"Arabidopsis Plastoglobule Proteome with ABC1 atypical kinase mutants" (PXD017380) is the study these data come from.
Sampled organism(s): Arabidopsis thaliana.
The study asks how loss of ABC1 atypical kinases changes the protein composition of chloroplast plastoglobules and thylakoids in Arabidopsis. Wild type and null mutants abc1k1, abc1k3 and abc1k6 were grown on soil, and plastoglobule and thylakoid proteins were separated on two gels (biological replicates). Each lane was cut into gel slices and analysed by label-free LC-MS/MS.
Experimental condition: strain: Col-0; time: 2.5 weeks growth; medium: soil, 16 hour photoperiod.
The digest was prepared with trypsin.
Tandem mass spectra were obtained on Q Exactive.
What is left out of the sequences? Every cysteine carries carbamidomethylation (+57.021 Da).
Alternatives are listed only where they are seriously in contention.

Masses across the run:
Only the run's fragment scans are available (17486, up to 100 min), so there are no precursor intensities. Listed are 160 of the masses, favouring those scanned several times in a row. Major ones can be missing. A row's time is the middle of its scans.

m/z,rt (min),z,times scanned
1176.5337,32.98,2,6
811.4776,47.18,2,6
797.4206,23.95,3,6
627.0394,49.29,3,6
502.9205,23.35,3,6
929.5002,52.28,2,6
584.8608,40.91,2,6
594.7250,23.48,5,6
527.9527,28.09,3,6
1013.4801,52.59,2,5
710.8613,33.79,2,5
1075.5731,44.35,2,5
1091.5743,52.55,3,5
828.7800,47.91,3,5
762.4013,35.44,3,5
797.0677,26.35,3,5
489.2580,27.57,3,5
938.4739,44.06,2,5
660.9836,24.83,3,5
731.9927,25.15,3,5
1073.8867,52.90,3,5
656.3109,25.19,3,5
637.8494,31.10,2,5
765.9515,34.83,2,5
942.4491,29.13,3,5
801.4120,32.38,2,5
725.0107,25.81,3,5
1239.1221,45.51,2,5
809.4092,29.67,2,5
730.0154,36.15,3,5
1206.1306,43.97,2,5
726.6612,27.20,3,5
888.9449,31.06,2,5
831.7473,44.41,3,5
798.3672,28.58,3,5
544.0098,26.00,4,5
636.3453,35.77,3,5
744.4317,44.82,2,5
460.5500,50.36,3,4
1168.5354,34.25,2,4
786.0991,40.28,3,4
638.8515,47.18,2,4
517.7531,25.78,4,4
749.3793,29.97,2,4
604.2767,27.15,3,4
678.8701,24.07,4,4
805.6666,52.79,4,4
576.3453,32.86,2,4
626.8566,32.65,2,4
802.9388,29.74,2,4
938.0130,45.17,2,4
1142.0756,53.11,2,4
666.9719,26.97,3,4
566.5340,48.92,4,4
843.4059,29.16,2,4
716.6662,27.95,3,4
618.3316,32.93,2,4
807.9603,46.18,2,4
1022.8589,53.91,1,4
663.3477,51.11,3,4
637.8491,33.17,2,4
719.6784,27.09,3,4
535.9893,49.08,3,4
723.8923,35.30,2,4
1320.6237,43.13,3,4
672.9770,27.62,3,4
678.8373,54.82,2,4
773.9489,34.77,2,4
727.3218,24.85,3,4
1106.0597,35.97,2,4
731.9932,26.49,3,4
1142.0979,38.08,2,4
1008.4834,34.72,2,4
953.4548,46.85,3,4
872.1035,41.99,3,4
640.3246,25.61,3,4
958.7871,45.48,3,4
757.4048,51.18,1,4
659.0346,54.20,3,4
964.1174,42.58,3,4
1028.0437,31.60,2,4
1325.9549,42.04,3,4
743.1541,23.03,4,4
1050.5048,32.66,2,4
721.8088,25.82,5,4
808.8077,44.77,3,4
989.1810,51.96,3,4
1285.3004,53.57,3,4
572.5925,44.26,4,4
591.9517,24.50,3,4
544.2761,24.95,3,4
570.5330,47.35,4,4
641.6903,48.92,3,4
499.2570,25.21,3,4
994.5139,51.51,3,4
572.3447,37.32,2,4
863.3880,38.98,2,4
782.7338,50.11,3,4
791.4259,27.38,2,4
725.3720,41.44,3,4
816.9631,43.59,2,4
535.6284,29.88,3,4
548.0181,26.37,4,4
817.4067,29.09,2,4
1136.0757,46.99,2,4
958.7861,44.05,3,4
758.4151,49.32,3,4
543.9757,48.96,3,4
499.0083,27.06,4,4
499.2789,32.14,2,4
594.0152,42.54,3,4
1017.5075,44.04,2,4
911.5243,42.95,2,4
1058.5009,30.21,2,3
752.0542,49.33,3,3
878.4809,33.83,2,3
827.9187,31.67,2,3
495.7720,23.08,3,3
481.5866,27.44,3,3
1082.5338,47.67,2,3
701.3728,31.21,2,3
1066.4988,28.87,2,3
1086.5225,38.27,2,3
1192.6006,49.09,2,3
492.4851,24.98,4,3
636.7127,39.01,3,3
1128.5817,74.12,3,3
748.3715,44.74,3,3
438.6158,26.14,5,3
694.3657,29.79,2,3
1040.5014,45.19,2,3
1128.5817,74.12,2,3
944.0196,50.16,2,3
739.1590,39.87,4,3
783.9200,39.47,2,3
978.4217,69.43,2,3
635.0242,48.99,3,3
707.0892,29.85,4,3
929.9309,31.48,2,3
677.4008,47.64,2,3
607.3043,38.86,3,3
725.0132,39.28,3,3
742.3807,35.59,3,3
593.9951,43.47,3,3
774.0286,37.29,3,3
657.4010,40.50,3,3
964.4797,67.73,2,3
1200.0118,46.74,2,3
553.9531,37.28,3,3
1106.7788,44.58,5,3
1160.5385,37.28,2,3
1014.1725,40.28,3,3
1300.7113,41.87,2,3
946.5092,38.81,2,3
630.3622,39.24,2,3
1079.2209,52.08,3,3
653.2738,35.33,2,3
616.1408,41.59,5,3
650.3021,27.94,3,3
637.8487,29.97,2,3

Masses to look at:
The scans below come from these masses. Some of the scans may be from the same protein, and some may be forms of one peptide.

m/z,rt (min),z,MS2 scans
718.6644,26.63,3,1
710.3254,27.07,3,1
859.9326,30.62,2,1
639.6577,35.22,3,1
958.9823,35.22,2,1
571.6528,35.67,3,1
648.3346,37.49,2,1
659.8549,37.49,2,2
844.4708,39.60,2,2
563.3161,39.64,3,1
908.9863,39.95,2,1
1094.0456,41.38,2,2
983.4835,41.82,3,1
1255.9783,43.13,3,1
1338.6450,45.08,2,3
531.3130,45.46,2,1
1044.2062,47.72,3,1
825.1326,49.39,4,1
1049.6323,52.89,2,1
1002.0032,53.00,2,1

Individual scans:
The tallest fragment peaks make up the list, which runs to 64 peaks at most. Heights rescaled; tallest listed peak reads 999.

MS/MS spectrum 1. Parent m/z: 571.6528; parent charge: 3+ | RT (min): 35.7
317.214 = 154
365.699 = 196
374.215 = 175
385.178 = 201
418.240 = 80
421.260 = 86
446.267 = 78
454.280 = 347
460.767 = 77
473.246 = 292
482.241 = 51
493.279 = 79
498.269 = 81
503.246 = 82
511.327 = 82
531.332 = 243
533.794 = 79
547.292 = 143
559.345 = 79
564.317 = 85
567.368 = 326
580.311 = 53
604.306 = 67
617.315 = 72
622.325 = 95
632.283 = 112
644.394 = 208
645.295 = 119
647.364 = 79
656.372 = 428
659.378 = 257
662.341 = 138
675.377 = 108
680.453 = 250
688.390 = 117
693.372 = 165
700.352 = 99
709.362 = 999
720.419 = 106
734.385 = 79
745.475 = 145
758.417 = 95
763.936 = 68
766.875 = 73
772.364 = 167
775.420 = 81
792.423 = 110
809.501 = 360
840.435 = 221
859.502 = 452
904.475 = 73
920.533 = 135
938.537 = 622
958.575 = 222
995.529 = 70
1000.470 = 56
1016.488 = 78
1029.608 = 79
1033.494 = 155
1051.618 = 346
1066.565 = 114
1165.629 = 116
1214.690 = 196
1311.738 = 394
Peaks accounted for: 317.214 (y3) | 374.215 (a3) | 421.260 (int IHAV) | 454.280 (y4) | 460.767 (y8-H2O^2) | 482.241 (b4-NH3) | 493.279 (int EIIH) | 567.368 (y5) | 645.295 (b5-NH3) | 647.364 (y11-H2O^2) | 656.372 (y11^2) | 662.341 (b5) | 680.453 (y6) | 720.419 (y12^2) | 734.385 (b12^2) | 763.936 (y13^2) | 775.420 (b6) | 809.501 (y7) | 904.475 (b7) | 920.533 (y8-H2O) | 938.537 (y8) | 1016.488 (b8-NH3) | 1033.494 (b8) | 1051.618 (y9) | 1214.690 (y10) | 1311.738 (y11)
Best candidate: WSKPYIEEIIHAVK [99%]
Protein: Uroporphyrinogen decarboxylase 1, chloroplastic (HEME1, Q93ZB6)

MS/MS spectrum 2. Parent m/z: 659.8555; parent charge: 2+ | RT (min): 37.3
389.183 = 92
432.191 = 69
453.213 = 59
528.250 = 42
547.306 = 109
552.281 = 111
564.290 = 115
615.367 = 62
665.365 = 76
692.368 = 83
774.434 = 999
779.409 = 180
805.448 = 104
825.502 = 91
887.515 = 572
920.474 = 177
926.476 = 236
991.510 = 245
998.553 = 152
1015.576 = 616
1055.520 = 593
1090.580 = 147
Peaks accounted for: 432.191 (b4) | 528.250 (b5-NH3) | 547.306 (y4) | 774.434 (y6) | 887.515 (y7) | 998.553 (y8-NH3) | 1015.576 (y8)
Best candidate: GVM(ox)QILNCVIR [90%]
Protein: Glutamate--glyoxylate aminotransferase 1 (GGAT1, Q9LR30) (or a close relative)
Probably co-isolated: YVEFNLVYDR (2+), giving 453.213 (y3) | 552.281 (y4) | 665.365 (y5) | 779.409 (y6) | 926.476 (y7) | 1055.520 (y8)

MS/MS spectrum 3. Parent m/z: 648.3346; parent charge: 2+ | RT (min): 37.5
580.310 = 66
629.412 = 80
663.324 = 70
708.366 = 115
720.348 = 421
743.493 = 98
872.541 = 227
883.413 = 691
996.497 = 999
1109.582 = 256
Peaks accounted for: 663.324 (y5) | 720.348 (y6) | 883.413 (y7) | 996.497 (y8) | 1109.582 (y9)
Best candidate: WLLYGSQLCR [99%]
Protein: D-glycerate 3-kinase, chloroplastic (GLYK, Q944I4)

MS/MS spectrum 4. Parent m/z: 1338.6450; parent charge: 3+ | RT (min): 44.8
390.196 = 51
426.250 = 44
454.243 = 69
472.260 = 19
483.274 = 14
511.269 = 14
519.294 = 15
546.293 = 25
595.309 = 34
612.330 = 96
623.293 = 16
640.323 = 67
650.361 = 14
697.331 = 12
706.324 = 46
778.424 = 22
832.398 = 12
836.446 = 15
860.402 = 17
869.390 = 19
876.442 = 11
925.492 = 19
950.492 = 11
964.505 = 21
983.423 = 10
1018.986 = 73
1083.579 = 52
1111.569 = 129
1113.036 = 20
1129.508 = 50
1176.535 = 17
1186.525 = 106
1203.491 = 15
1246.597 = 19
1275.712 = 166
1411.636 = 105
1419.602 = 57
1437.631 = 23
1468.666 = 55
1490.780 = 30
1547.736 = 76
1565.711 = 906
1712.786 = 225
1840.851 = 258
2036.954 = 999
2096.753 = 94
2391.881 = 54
Peaks accounted for: nothing assigned
Best candidate: no confident match
Part of the spectrum fits: WPLGWPVGAFPGPQGPYYCGVGADK (2+), giving 390.196 (y4) | 454.243 (b4) | 640.323 (b5) | 706.324 (y7) | 836.446 (b7) | 964.505 (b9) | 1111.569 (b10) | 1186.525 (y11) | 1411.636 (y13) | 1565.711 (y15) | 2036.954 (y20)

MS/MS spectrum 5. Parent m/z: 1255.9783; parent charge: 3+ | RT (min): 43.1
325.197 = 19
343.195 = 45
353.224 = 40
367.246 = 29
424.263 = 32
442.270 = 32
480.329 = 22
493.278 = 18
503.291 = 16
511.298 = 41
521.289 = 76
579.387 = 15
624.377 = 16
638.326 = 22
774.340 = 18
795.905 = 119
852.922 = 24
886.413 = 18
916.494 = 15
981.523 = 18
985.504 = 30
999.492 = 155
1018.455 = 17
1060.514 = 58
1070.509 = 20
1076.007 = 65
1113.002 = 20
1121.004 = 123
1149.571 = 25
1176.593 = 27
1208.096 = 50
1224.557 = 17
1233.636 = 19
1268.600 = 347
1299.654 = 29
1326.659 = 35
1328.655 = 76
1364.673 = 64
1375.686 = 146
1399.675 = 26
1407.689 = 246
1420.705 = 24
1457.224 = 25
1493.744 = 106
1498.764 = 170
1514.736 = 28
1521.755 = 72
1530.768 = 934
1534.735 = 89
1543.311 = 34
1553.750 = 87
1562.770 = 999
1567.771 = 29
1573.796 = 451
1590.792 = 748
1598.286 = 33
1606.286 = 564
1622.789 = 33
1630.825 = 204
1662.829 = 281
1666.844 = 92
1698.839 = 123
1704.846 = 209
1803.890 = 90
Peaks accounted for: 353.224 (b4-H2O) | 424.263 (b5-H2O) | 442.270 (b5) | 521.289 (y4) | 624.377 (b7-H2O) | 795.905 (y14^2) | 852.922 (y15^2) | 886.413 (y7) | 999.492 (y8) | 1208.096 (y21^2) | 1268.600 (y11) | 1328.655 (y23^2) | 1375.686 (b27-NH3^2) | 1407.689 (y25^2) | 1457.224 (y26^2) | 1493.744 (y13) | 1530.768 (y28-CH4SO^2) | 1553.750 (y28-H2O^2) | 1562.770 (y28^2) | 1590.792 (y14) | 1606.286 (y29^2) | 1630.825 (y30-CH4SO^2) | 1662.829 (y30^2) | 1704.846 (y15) | 1803.890 (y16)
Best candidate: VASIALSPNVSAQIFM(ox)GLM(ox)VNPPKPGDISYDQFAR [90%]
Protein: Glutamate--glyoxylate aminotransferase 1 (GGAT1, Q9LR30)

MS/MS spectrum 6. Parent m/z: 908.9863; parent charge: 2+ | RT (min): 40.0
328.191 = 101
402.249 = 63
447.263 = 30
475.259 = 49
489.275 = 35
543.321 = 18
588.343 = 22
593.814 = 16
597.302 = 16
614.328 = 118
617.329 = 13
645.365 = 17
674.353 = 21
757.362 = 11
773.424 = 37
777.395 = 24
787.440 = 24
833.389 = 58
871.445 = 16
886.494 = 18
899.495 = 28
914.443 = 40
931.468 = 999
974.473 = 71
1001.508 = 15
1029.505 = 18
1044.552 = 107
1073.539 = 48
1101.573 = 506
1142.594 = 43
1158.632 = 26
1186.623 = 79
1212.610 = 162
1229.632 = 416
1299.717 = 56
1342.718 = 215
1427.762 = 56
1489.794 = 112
Peaks accounted for: 328.191 (b3) | 402.249 (y3) | 447.263 (a4) | 475.259 (b4) | 489.275 (int EVFI) | 588.343 (b5) | 597.302 (y5-NH3) | 614.328 (y5) | 773.424 (b7) | 777.395 (y6) | 914.443 (y8-NH3) | 931.468 (y8) | 1044.552 (y9) | 1101.573 (y10) | 1186.623 (b11-NH3) | 1212.610 (y11-NH3) | 1229.632 (y11) | 1342.718 (y12) | 1489.794 (y13)
Best candidate: VEVFIQGLPGYPDNIR [99%]
Protein: Protein STRICTOSIDINE SYNTHASE-LIKE 4 (SSL4, Q9SD07) (or a close relative)
Probably co-isolated: RAEGGFLGADVILQQLK (2+), giving 974.473 (b10) | 1073.539 (b11) | 1299.717 (b13) | 1427.762 (b14)

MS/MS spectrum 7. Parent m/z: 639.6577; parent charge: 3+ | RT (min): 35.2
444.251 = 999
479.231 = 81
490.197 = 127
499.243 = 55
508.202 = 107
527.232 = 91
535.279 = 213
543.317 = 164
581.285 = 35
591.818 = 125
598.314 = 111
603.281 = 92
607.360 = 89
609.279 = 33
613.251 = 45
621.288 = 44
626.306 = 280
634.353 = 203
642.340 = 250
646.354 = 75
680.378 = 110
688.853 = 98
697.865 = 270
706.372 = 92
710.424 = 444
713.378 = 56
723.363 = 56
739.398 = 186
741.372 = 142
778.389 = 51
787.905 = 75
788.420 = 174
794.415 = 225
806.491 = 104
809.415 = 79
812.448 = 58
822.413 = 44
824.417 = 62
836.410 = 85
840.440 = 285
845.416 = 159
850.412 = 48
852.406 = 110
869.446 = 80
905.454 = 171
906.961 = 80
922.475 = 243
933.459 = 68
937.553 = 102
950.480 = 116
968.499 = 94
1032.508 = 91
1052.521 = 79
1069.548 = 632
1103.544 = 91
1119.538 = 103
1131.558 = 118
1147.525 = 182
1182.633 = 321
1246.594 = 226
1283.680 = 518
Peaks accounted for: 444.251 (y4) | 508.202 (int DYQT) | 535.279 (y9^2) | 543.317 (y5) | 591.818 (y10^2) | 642.340 (y11^2) | 680.378 (y6) | 697.865 (y12-NH3^2) | 706.372 (y12^2) | 787.905 (y13^2) | 794.415 (y7) | 836.410 (y14-H2O^2) | 845.416 (y14^2) | 905.454 (y8-NH3) | 922.475 (y8) | 1052.521 (y9-NH3) | 1069.548 (y9) | 1182.633 (y10) | 1283.680 (y11)
Best candidate: NLDYQTLFQNHVPAEK [99%]
Protein: Uroporphyrinogen decarboxylase 1, chloroplastic (HEME1, Q93ZB6)

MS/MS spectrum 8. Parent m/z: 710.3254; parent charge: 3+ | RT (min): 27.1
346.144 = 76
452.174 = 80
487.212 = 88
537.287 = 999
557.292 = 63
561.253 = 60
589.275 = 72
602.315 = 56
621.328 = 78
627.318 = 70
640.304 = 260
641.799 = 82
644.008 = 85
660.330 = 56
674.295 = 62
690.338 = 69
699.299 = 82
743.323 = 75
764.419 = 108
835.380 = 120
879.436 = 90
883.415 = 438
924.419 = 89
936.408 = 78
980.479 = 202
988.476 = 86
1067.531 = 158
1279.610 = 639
Peaks accounted for: 346.144 (b3-H2O) | 487.212 (int PTSSN) | 537.287 (y4) | 589.275 (y16^3) | 640.304 (y11^2) | 764.419 (y6) | 879.436 (y7) | 883.415 (y16^2) | 980.479 (y8) | 1067.531 (y9) | 1279.610 (y11)
Best candidate: ESFPTSSNPDSTDNIPHQR [90%]
Protein: hypothetical protein (At3g58630, A0A384LCJ3)

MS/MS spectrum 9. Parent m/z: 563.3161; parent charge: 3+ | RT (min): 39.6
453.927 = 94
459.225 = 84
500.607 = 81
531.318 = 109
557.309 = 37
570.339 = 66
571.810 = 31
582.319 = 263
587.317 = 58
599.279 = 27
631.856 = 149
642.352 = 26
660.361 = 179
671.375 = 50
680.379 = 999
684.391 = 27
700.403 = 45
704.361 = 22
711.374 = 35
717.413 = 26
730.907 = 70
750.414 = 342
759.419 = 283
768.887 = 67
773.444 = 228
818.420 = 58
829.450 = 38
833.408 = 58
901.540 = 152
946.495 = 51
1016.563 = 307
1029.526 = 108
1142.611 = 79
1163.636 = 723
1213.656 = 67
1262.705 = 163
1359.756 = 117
Peaks accounted for: 459.225 (int PVFD) | 531.318 (y5) | 557.309 (p-H2O^3) | 582.319 (y10^2) | 631.856 (y11^2) | 642.352 (y6-H2O) | 660.361 (y6) | 671.375 (y12-H2O^2) | 680.379 (y12^2) | 700.403 (int PVFDKL) | 730.907 (y13^2) | 750.414 (y14-H2O^2) | 759.419 (y14^2) | 773.444 (y7) | 901.540 (y8) | 1016.563 (y9) | 1163.636 (y10) | 1262.705 (y11) | 1359.756 (y12)
Best candidate: GLGTPVFDKLEAELAK [99%]
Protein: Chorismate synthase, chloroplastic (EMB1144, P57720)

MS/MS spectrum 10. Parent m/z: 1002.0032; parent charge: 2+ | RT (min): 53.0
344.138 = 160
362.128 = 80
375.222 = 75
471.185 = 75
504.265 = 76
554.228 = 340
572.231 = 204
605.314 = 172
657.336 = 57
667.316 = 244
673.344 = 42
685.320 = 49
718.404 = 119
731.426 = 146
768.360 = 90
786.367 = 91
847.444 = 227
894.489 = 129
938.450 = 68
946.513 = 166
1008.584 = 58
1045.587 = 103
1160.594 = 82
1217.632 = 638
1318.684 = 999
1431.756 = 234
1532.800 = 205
Peaks accounted for: 375.222 (y3) | 471.185 (b4) | 504.265 (y4) | 554.228 (b5-H2O) | 572.231 (b5) | 605.314 (y5) | 667.316 (b6-H2O) | 685.320 (b6) | 718.404 (y6) | 768.360 (b7-H2O) | 786.367 (b7) | 847.444 (y7) | 946.513 (y8) | 1045.587 (y9) | 1160.594 (y10) | 1217.632 (y11) | 1318.684 (y12) | 1431.756 (y13) | 1532.800 (y14)
Best candidate: (pyro)-QVMETLTGDVVELTEDIK [99%]
Protein: UPF0496 protein At3g28290 (At3g28290, P0DI78)

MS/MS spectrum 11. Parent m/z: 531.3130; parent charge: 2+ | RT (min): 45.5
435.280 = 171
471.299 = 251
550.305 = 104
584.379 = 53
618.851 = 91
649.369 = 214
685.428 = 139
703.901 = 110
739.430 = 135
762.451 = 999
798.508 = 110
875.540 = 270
Peaks accounted for: 435.280 (y3) | 550.305 (y4) | 649.369 (y5) | 762.451 (y6) | 875.540 (y7)
Best candidate: WILVDFLR [99%]
Protein: Aladin (AAAS, Q8GWR1)

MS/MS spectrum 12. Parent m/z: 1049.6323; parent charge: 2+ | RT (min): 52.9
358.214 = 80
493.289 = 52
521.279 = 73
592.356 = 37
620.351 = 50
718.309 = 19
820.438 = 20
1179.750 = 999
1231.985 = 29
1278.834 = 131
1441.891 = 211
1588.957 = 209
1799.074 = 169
Peaks accounted for: 358.214 (int PLF) | 521.279 (int PLFY) | 620.351 (int PLFYV) | 820.438 (b6) | 1179.750 (y11) | 1278.834 (y12) | 1441.891 (y13) | 1588.957 (y14) | 1799.074 (y16)
Best candidate: WLPLFYVPSLVVLPLSVR [90%]
Protein: Plastidal glycolate/glycerate translocator 1, chloroplastic (PLGG1, Q9FVQ4)

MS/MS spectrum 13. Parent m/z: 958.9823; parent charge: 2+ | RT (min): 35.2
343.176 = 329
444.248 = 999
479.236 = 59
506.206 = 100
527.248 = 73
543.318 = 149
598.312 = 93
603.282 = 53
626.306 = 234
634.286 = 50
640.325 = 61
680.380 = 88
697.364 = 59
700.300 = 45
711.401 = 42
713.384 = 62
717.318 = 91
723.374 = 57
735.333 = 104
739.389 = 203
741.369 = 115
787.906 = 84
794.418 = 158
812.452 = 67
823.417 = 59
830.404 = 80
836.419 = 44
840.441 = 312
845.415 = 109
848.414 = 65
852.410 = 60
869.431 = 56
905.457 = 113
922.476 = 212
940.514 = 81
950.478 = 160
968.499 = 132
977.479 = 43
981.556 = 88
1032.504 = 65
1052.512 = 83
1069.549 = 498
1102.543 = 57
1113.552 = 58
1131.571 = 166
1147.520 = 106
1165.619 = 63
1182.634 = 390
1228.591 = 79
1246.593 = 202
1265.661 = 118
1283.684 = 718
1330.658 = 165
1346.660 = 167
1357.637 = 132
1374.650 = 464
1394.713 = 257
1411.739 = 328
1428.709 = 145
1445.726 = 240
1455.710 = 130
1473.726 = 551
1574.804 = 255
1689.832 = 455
The same neutral mass as scan 7, at another charge and at about the same time. Shared peaks include that scan's y6, y7, y8, y9, y10, y11, y13^2 and y14^2.
Peaks accounted for: 444.248 (y4) | 479.236 (int QNHV) | 543.318 (y5) | 634.286 (b5) | 680.380 (y6) | 697.364 (y12-H2O^2) | 717.318 (b6-H2O) | 735.333 (b6) | 787.906 (y13^2) | 794.418 (y7) | 830.404 (b7-H2O) | 836.419 (y14-H2O^2) | 845.415 (y14^2) | 848.414 (b7) | 905.457 (y8-NH3) | 922.476 (y8) | 950.478 (p-NH3^2) | 977.479 (b8-H2O) | 1052.512 (y9-NH3) | 1069.549 (y9) | 1165.619 (y10-NH3) | 1182.634 (y10) | 1265.661 (y11-H2O) | 1283.684 (y11) | 1346.660 (a11) | 1357.637 (b11-NH3) | 1374.650 (b11) | 1394.713 (y12-NH3) | 1411.739 (y12) | 1445.726 (a12) | 1455.710 (b12-H2O) | 1473.726 (b12) | 1574.804 (y13) | 1689.832 (y14)
Best candidate: NLDYQTLFQNHVPAEK [99%]
Protein: Uroporphyrinogen decarboxylase 1, chloroplastic (HEME1, Q93ZB6)

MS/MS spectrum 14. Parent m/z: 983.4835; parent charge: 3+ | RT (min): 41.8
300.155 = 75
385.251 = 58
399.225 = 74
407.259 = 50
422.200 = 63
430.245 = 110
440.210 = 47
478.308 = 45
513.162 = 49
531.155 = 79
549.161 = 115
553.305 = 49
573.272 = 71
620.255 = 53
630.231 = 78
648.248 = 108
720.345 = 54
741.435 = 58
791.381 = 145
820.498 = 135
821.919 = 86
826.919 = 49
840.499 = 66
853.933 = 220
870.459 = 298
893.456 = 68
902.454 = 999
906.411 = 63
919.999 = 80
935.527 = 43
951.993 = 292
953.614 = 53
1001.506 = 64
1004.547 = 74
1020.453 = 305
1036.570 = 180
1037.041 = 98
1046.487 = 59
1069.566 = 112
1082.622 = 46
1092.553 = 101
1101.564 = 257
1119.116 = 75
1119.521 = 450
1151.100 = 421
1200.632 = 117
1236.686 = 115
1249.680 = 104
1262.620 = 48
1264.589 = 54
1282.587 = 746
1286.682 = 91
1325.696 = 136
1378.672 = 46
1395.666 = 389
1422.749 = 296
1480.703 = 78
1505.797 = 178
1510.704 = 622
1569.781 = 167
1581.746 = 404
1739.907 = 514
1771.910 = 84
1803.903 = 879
Peaks accounted for: 300.155 (int VEA) | 399.225 (int VVEA) | 478.308 (y4) | 620.255 (a7) | 630.231 (b7-H2O) | 648.248 (b7) | 820.498 (y8) | 853.933 (y16^2) | 870.459 (y17-CH4SO^2) | 893.456 (y17-H2O^2) | 902.454 (y17^2) | 935.527 (y9) | 951.993 (y18^2) | 1036.570 (y10) | 1037.041 (y20^2) | 1069.566 (y21-CH4SO^2) | 1092.553 (y21-H2O^2) | 1101.564 (y21^2) | 1151.100 (y22^2) | 1200.632 (y23^2) | 1236.686 (y12) | 1378.672 (y27-H2O^2) | 1422.749 (y14) | 1505.797 (y15-CH4SO) | 1569.781 (y15) | 1739.907 (y17-CH4SO) | 1803.903 (y17)
Best candidate: SSDSGDVVEAVVPHM(ox)GESITDGTLAAFLK [98%]
Protein: Dihydrolipoyllysine-residue succinyltransferase component of 2-oxoglutarate dehydrogenase complex 1, mitochondrial (At5g55070, Q9FLQ4)

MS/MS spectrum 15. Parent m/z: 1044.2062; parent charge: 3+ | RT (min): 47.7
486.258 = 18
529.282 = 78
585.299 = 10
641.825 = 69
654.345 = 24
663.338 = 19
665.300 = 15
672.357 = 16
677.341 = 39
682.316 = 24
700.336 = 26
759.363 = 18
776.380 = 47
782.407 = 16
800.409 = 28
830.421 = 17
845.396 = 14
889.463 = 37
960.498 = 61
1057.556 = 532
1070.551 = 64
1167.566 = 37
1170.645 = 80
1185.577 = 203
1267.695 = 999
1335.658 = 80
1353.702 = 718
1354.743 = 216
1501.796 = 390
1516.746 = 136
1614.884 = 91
Peaks accounted for: 486.258 (b5) | 529.282 (y9^2) | 654.345 (b7-H2O) | 672.357 (b7) | 759.363 (y6-NH3) | 776.380 (y6) | 782.407 (b8-H2O) | 800.409 (b8) | 889.463 (y7) | 960.498 (y8) | 1057.556 (y9) | 1070.551 (b11) | 1167.566 (b12-H2O) | 1170.645 (y10) | 1185.577 (b12) | 1267.695 (y11) | 1335.658 (b14-H2O) | 1354.743 (y12) | 1501.796 (y13) | 1516.746 (b15) | 1614.884 (y14)
Best candidate: LGSEVSVQGNVDPAYLFSPLPALTEEIER [99%]
Protein: Uroporphyrinogen decarboxylase 1, chloroplastic (HEME1, Q93ZB6)

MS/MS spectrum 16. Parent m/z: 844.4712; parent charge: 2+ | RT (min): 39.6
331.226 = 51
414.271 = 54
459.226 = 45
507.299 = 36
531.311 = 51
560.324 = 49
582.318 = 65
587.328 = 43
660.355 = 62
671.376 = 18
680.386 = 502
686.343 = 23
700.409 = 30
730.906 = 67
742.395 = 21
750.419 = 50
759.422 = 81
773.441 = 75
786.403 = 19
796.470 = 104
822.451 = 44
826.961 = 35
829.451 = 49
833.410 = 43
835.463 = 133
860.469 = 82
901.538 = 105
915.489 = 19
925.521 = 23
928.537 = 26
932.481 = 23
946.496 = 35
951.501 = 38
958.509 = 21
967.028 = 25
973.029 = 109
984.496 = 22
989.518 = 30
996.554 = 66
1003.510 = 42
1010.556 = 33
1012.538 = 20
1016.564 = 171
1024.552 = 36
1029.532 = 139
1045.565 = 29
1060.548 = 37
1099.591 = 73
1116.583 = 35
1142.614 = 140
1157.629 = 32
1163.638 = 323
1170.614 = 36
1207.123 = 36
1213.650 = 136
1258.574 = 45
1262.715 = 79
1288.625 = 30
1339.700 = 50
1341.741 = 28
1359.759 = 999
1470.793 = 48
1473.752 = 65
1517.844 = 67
Same neutral mass as scan 9, in a different charge state and at about the same time. Recurring here: scan 9's y9, y10, y10^2, y11, y12, y12^2, y13^2 and y14^2.
Peaks accounted for: 459.226 (int PVFD) | 507.299 (b6-H2O) | 531.311 (y5) | 582.318 (y10^2) | 660.355 (y6) | 671.376 (y12-H2O^2) | 680.386 (y12^2) | 700.409 (int PVFDKL) | 730.906 (y13^2) | 750.419 (y14-H2O^2) | 759.422 (y14^2) | 773.441 (y7) | 835.463 (p-H2O^2) | 901.538 (y8) | 915.489 (b9) | 1010.556 (b10-H2O) | 1016.564 (y9) | 1157.629 (b11) | 1163.638 (y10) | 1262.715 (y11) | 1339.700 (b13-H2O) | 1341.741 (y12-H2O) | 1359.759 (y12) | 1470.793 (b14) | 1517.844 (y14)
Best candidate: GLGTPVFDKLEAELAK [99%]
Protein: Chorismate synthase, chloroplastic (EMB1144, P57720)

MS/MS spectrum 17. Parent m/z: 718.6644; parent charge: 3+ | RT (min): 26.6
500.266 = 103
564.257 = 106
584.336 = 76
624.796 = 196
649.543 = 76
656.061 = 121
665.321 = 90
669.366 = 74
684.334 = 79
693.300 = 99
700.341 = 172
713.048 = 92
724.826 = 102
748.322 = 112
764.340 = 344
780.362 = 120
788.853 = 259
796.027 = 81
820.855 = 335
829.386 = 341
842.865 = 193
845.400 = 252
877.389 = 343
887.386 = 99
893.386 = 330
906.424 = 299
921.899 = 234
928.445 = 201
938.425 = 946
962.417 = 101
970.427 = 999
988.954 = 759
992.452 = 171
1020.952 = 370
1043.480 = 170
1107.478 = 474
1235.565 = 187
Peaks accounted for: 564.257 (y4) | 693.300 (y5) | 700.341 (y6-CH4SO) | 764.340 (y6) | 788.853 (y13-CH4SO^2) | 820.855 (y13^2) | 829.386 (y7-CH4SO) | 845.400 (y14-CH4SO^2) | 877.389 (y14^2) | 893.386 (y7) | 938.425 (y16-CH4SO^2) | 970.427 (y16^2) | 988.954 (y17-CH4SO^2) | 992.452 (y8) | 1020.952 (y17^2) | 1043.480 (y9-CH4SO) | 1107.478 (y9) | 1235.565 (y10)
Best candidate: LTGEIEEM(ox)KDVEAEM(ox)NQR [99%]
Protein: Peroxisomal and mitochondrial division factor 1 (PMD1, Q9LXR8)

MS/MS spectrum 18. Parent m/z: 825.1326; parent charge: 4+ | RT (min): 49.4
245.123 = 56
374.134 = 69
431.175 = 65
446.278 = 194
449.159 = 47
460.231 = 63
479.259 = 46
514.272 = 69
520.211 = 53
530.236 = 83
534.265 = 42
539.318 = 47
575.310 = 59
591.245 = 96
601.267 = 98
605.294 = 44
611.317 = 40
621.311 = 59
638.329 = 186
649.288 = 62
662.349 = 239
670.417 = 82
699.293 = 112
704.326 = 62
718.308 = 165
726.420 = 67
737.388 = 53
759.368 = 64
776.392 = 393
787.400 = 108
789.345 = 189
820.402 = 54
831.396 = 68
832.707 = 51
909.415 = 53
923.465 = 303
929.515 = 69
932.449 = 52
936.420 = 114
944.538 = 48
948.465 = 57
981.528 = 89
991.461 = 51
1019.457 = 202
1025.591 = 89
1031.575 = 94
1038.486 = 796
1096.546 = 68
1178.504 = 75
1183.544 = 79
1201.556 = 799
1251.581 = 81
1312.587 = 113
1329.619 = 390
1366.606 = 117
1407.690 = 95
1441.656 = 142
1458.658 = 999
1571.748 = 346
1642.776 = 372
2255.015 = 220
Peaks accounted for: 446.278 (y4) | 575.310 (y5) | 601.267 (int PM(ox)EGVA) | 662.349 (y6) | 718.308 (b7) | 759.368 (y7-NH3) | 776.392 (y7) | 789.345 (b8) | 923.465 (y8) | 936.420 (b9) | 1019.457 (b10-H2O) | 1038.486 (y9) | 1183.544 (y10-H2O) | 1201.556 (y10) | 1251.581 (b12) | 1312.587 (y11-NH3) | 1329.619 (y11) | 1366.606 (b13) | 1441.656 (y12-NH3) | 1458.658 (y12) | 1571.748 (y13) | 1642.776 (y14)
Best candidate: TSPM(ox)EGVAFTVDDFAAAIEQYDFNSEIGTR [99%]
Protein: Small ribosomal subunit protein bS1c (RPS1, Q93VC7)

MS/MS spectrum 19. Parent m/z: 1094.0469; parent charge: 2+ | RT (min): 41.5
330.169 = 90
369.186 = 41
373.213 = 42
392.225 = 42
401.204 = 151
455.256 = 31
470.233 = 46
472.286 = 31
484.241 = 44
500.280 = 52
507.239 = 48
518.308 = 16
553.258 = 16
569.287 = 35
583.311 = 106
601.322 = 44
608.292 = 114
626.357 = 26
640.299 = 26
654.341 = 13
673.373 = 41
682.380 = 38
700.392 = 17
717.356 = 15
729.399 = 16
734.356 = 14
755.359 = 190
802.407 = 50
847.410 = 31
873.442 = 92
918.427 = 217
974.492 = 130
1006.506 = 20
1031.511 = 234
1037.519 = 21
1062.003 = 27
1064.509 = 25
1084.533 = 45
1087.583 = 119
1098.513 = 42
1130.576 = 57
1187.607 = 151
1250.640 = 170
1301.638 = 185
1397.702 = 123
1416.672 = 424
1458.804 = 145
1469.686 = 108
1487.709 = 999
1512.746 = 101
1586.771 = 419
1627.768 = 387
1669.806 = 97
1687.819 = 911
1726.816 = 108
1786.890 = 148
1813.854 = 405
Peaks accounted for: 330.169 (b3) | 373.213 (a4) | 401.204 (b4) | 500.280 (b5) | 507.239 (y5) | 583.311 (b6-H2O) | 601.322 (b6) | 608.292 (y6) | 682.380 (b7-H2O) | 700.392 (b7) | 755.359 (y7) | 918.427 (y8) | 1031.511 (y9) | 1037.519 (y20^2) | 1130.576 (y10) | 1187.607 (y11) | 1301.638 (y12) | 1416.672 (y13) | 1469.686 (y14-H2O) | 1487.709 (y14) | 1586.771 (y15) | 1669.806 (y16-H2O) | 1687.819 (y16) | 1786.890 (y17)
Best candidate: LTDAVTVADNGVLYFTDASSK [99%]
Protein: Protein STRICTOSIDINE SYNTHASE-LIKE 4 (SSL4, Q9SD07)

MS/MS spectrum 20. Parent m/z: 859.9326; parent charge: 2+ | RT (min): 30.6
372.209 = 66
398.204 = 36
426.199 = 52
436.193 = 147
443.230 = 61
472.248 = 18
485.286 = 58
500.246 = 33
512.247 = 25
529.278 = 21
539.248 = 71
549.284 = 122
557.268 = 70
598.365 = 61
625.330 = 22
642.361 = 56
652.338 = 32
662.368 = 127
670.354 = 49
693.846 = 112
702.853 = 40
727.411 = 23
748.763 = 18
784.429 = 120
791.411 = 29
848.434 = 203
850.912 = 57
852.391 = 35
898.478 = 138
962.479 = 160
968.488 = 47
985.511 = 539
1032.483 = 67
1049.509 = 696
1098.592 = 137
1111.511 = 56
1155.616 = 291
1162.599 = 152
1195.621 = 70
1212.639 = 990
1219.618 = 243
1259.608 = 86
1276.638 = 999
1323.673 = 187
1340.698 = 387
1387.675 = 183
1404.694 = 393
Peaks accounted for: 426.199 (b5-NH3) | 443.230 (b5) | 485.286 (y4-CH4SO) | 500.246 (b6) | 529.278 (a7) | 549.284 (y4) | 557.268 (b7) | 642.361 (a8) | 652.338 (b8-H2O) | 662.368 (y5) | 670.354 (b8) | 693.846 (y13-H2O^2) | 702.853 (y13^2) | 727.411 (y6-CH4SO) | 784.429 (y7-CH4SO) | 791.411 (y6) | 848.434 (y7) | 898.478 (y8-CH4SO) | 962.479 (y8) | 985.511 (y9-CH4SO) | 1032.483 (y9-NH3) | 1049.509 (y9) | 1098.592 (y10-CH4SO) | 1155.616 (y11-CH4SO) | 1162.599 (y10) | 1212.639 (y12-CH4SO) | 1219.618 (y11) | 1259.608 (y12-NH3) | 1276.638 (y12) | 1340.698 (y13-CH4SO) | 1387.675 (y13-NH3) | 1404.694 (y13)
Best candidate: SGGIQGGISNGEIINM(ox)R [99%]
Protein: Chorismate synthase, chloroplastic (EMB1144, P57720)

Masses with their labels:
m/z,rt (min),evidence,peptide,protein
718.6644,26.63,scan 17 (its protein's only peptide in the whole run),LTGEIEEM(ox)KDVEAEM(ox)NQR,PMD1 (rests on one peptide)
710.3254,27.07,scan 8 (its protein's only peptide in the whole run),ESFPTSSNPDSTDNIPHQR,hypothetical protein (A0A384LCJ3) (rests on one peptide)
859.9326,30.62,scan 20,SGGIQGGISNGEIINM(ox)R,EMB1144
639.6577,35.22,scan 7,NLDYQTLFQNHVPAEK,HEME1
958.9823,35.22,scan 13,NLDYQTLFQNHVPAEK,HEME1
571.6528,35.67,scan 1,WSKPYIEEIIHAVK,HEME1
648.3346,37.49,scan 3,WLLYGSQLCR,GLYK
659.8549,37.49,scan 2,GVM(ox)QILNCVIR,GGAT1 (or a close relative)
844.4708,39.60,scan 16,GLGTPVFDKLEAELAK,EMB1144
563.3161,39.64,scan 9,GLGTPVFDKLEAELAK,EMB1144
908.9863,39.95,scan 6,VEVFIQGLPGYPDNIR,SSL4 (or a close relative)
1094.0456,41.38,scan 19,LTDAVTVADNGVLYFTDASSK,SSL4
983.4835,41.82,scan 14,SSDSGDVVEAVVPHM(ox)GESITDGTLAAFLK,At5g55070
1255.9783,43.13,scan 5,VASIALSPNVSAQIFM(ox)GLM(ox)VNPPKPGDISYDQFAR,GGAT1
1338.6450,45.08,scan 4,unknown,-
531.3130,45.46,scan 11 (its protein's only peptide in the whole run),WILVDFLR,AAAS (rests on one peptide)
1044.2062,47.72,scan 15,LGSEVSVQGNVDPAYLFSPLPALTEEIER,HEME1
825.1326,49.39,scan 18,TSPM(ox)EGVAFTVDDFAAAIEQYDFNSEIGTR,RPS1
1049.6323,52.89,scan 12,WLPLFYVPSLVVLPLSVR,PLGG1
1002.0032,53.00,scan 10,(pyro)-QVMETLTGDVVELTEDIK,At3g28290

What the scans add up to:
- Scans 1, 7, 13 and 15: 3 peptides of Uroporphyrinogen decarboxylase 1, chloroplastic (HEME1, Q93ZB6). These scans cover residues 274-287, 332-360 and 396-411 of its 418 residues.
- Scans 2 and 5: 2 peptides of Glutamate--glyoxylate aminotransferase 1 (GGAT1, Q9LR30). These scans cover residues 142-152 and 320-354 of its 481 residues. 1 of the peptides could also come from a close relative.
- Scans 6 and 19: 2 peptides of Protein STRICTOSIDINE SYNTHASE-LIKE 4 (SSL4, Q9SD07). These scans cover residues 159-179 and 250-265 of its 370 residues. 1 of the peptides could also come from a close relative.
- Scans 9, 16 and 20: 2 peptides of Chorismate synthase, chloroplastic (EMB1144, P57720). These scans cover residues 273-288 and 334-350 of its 436 residues.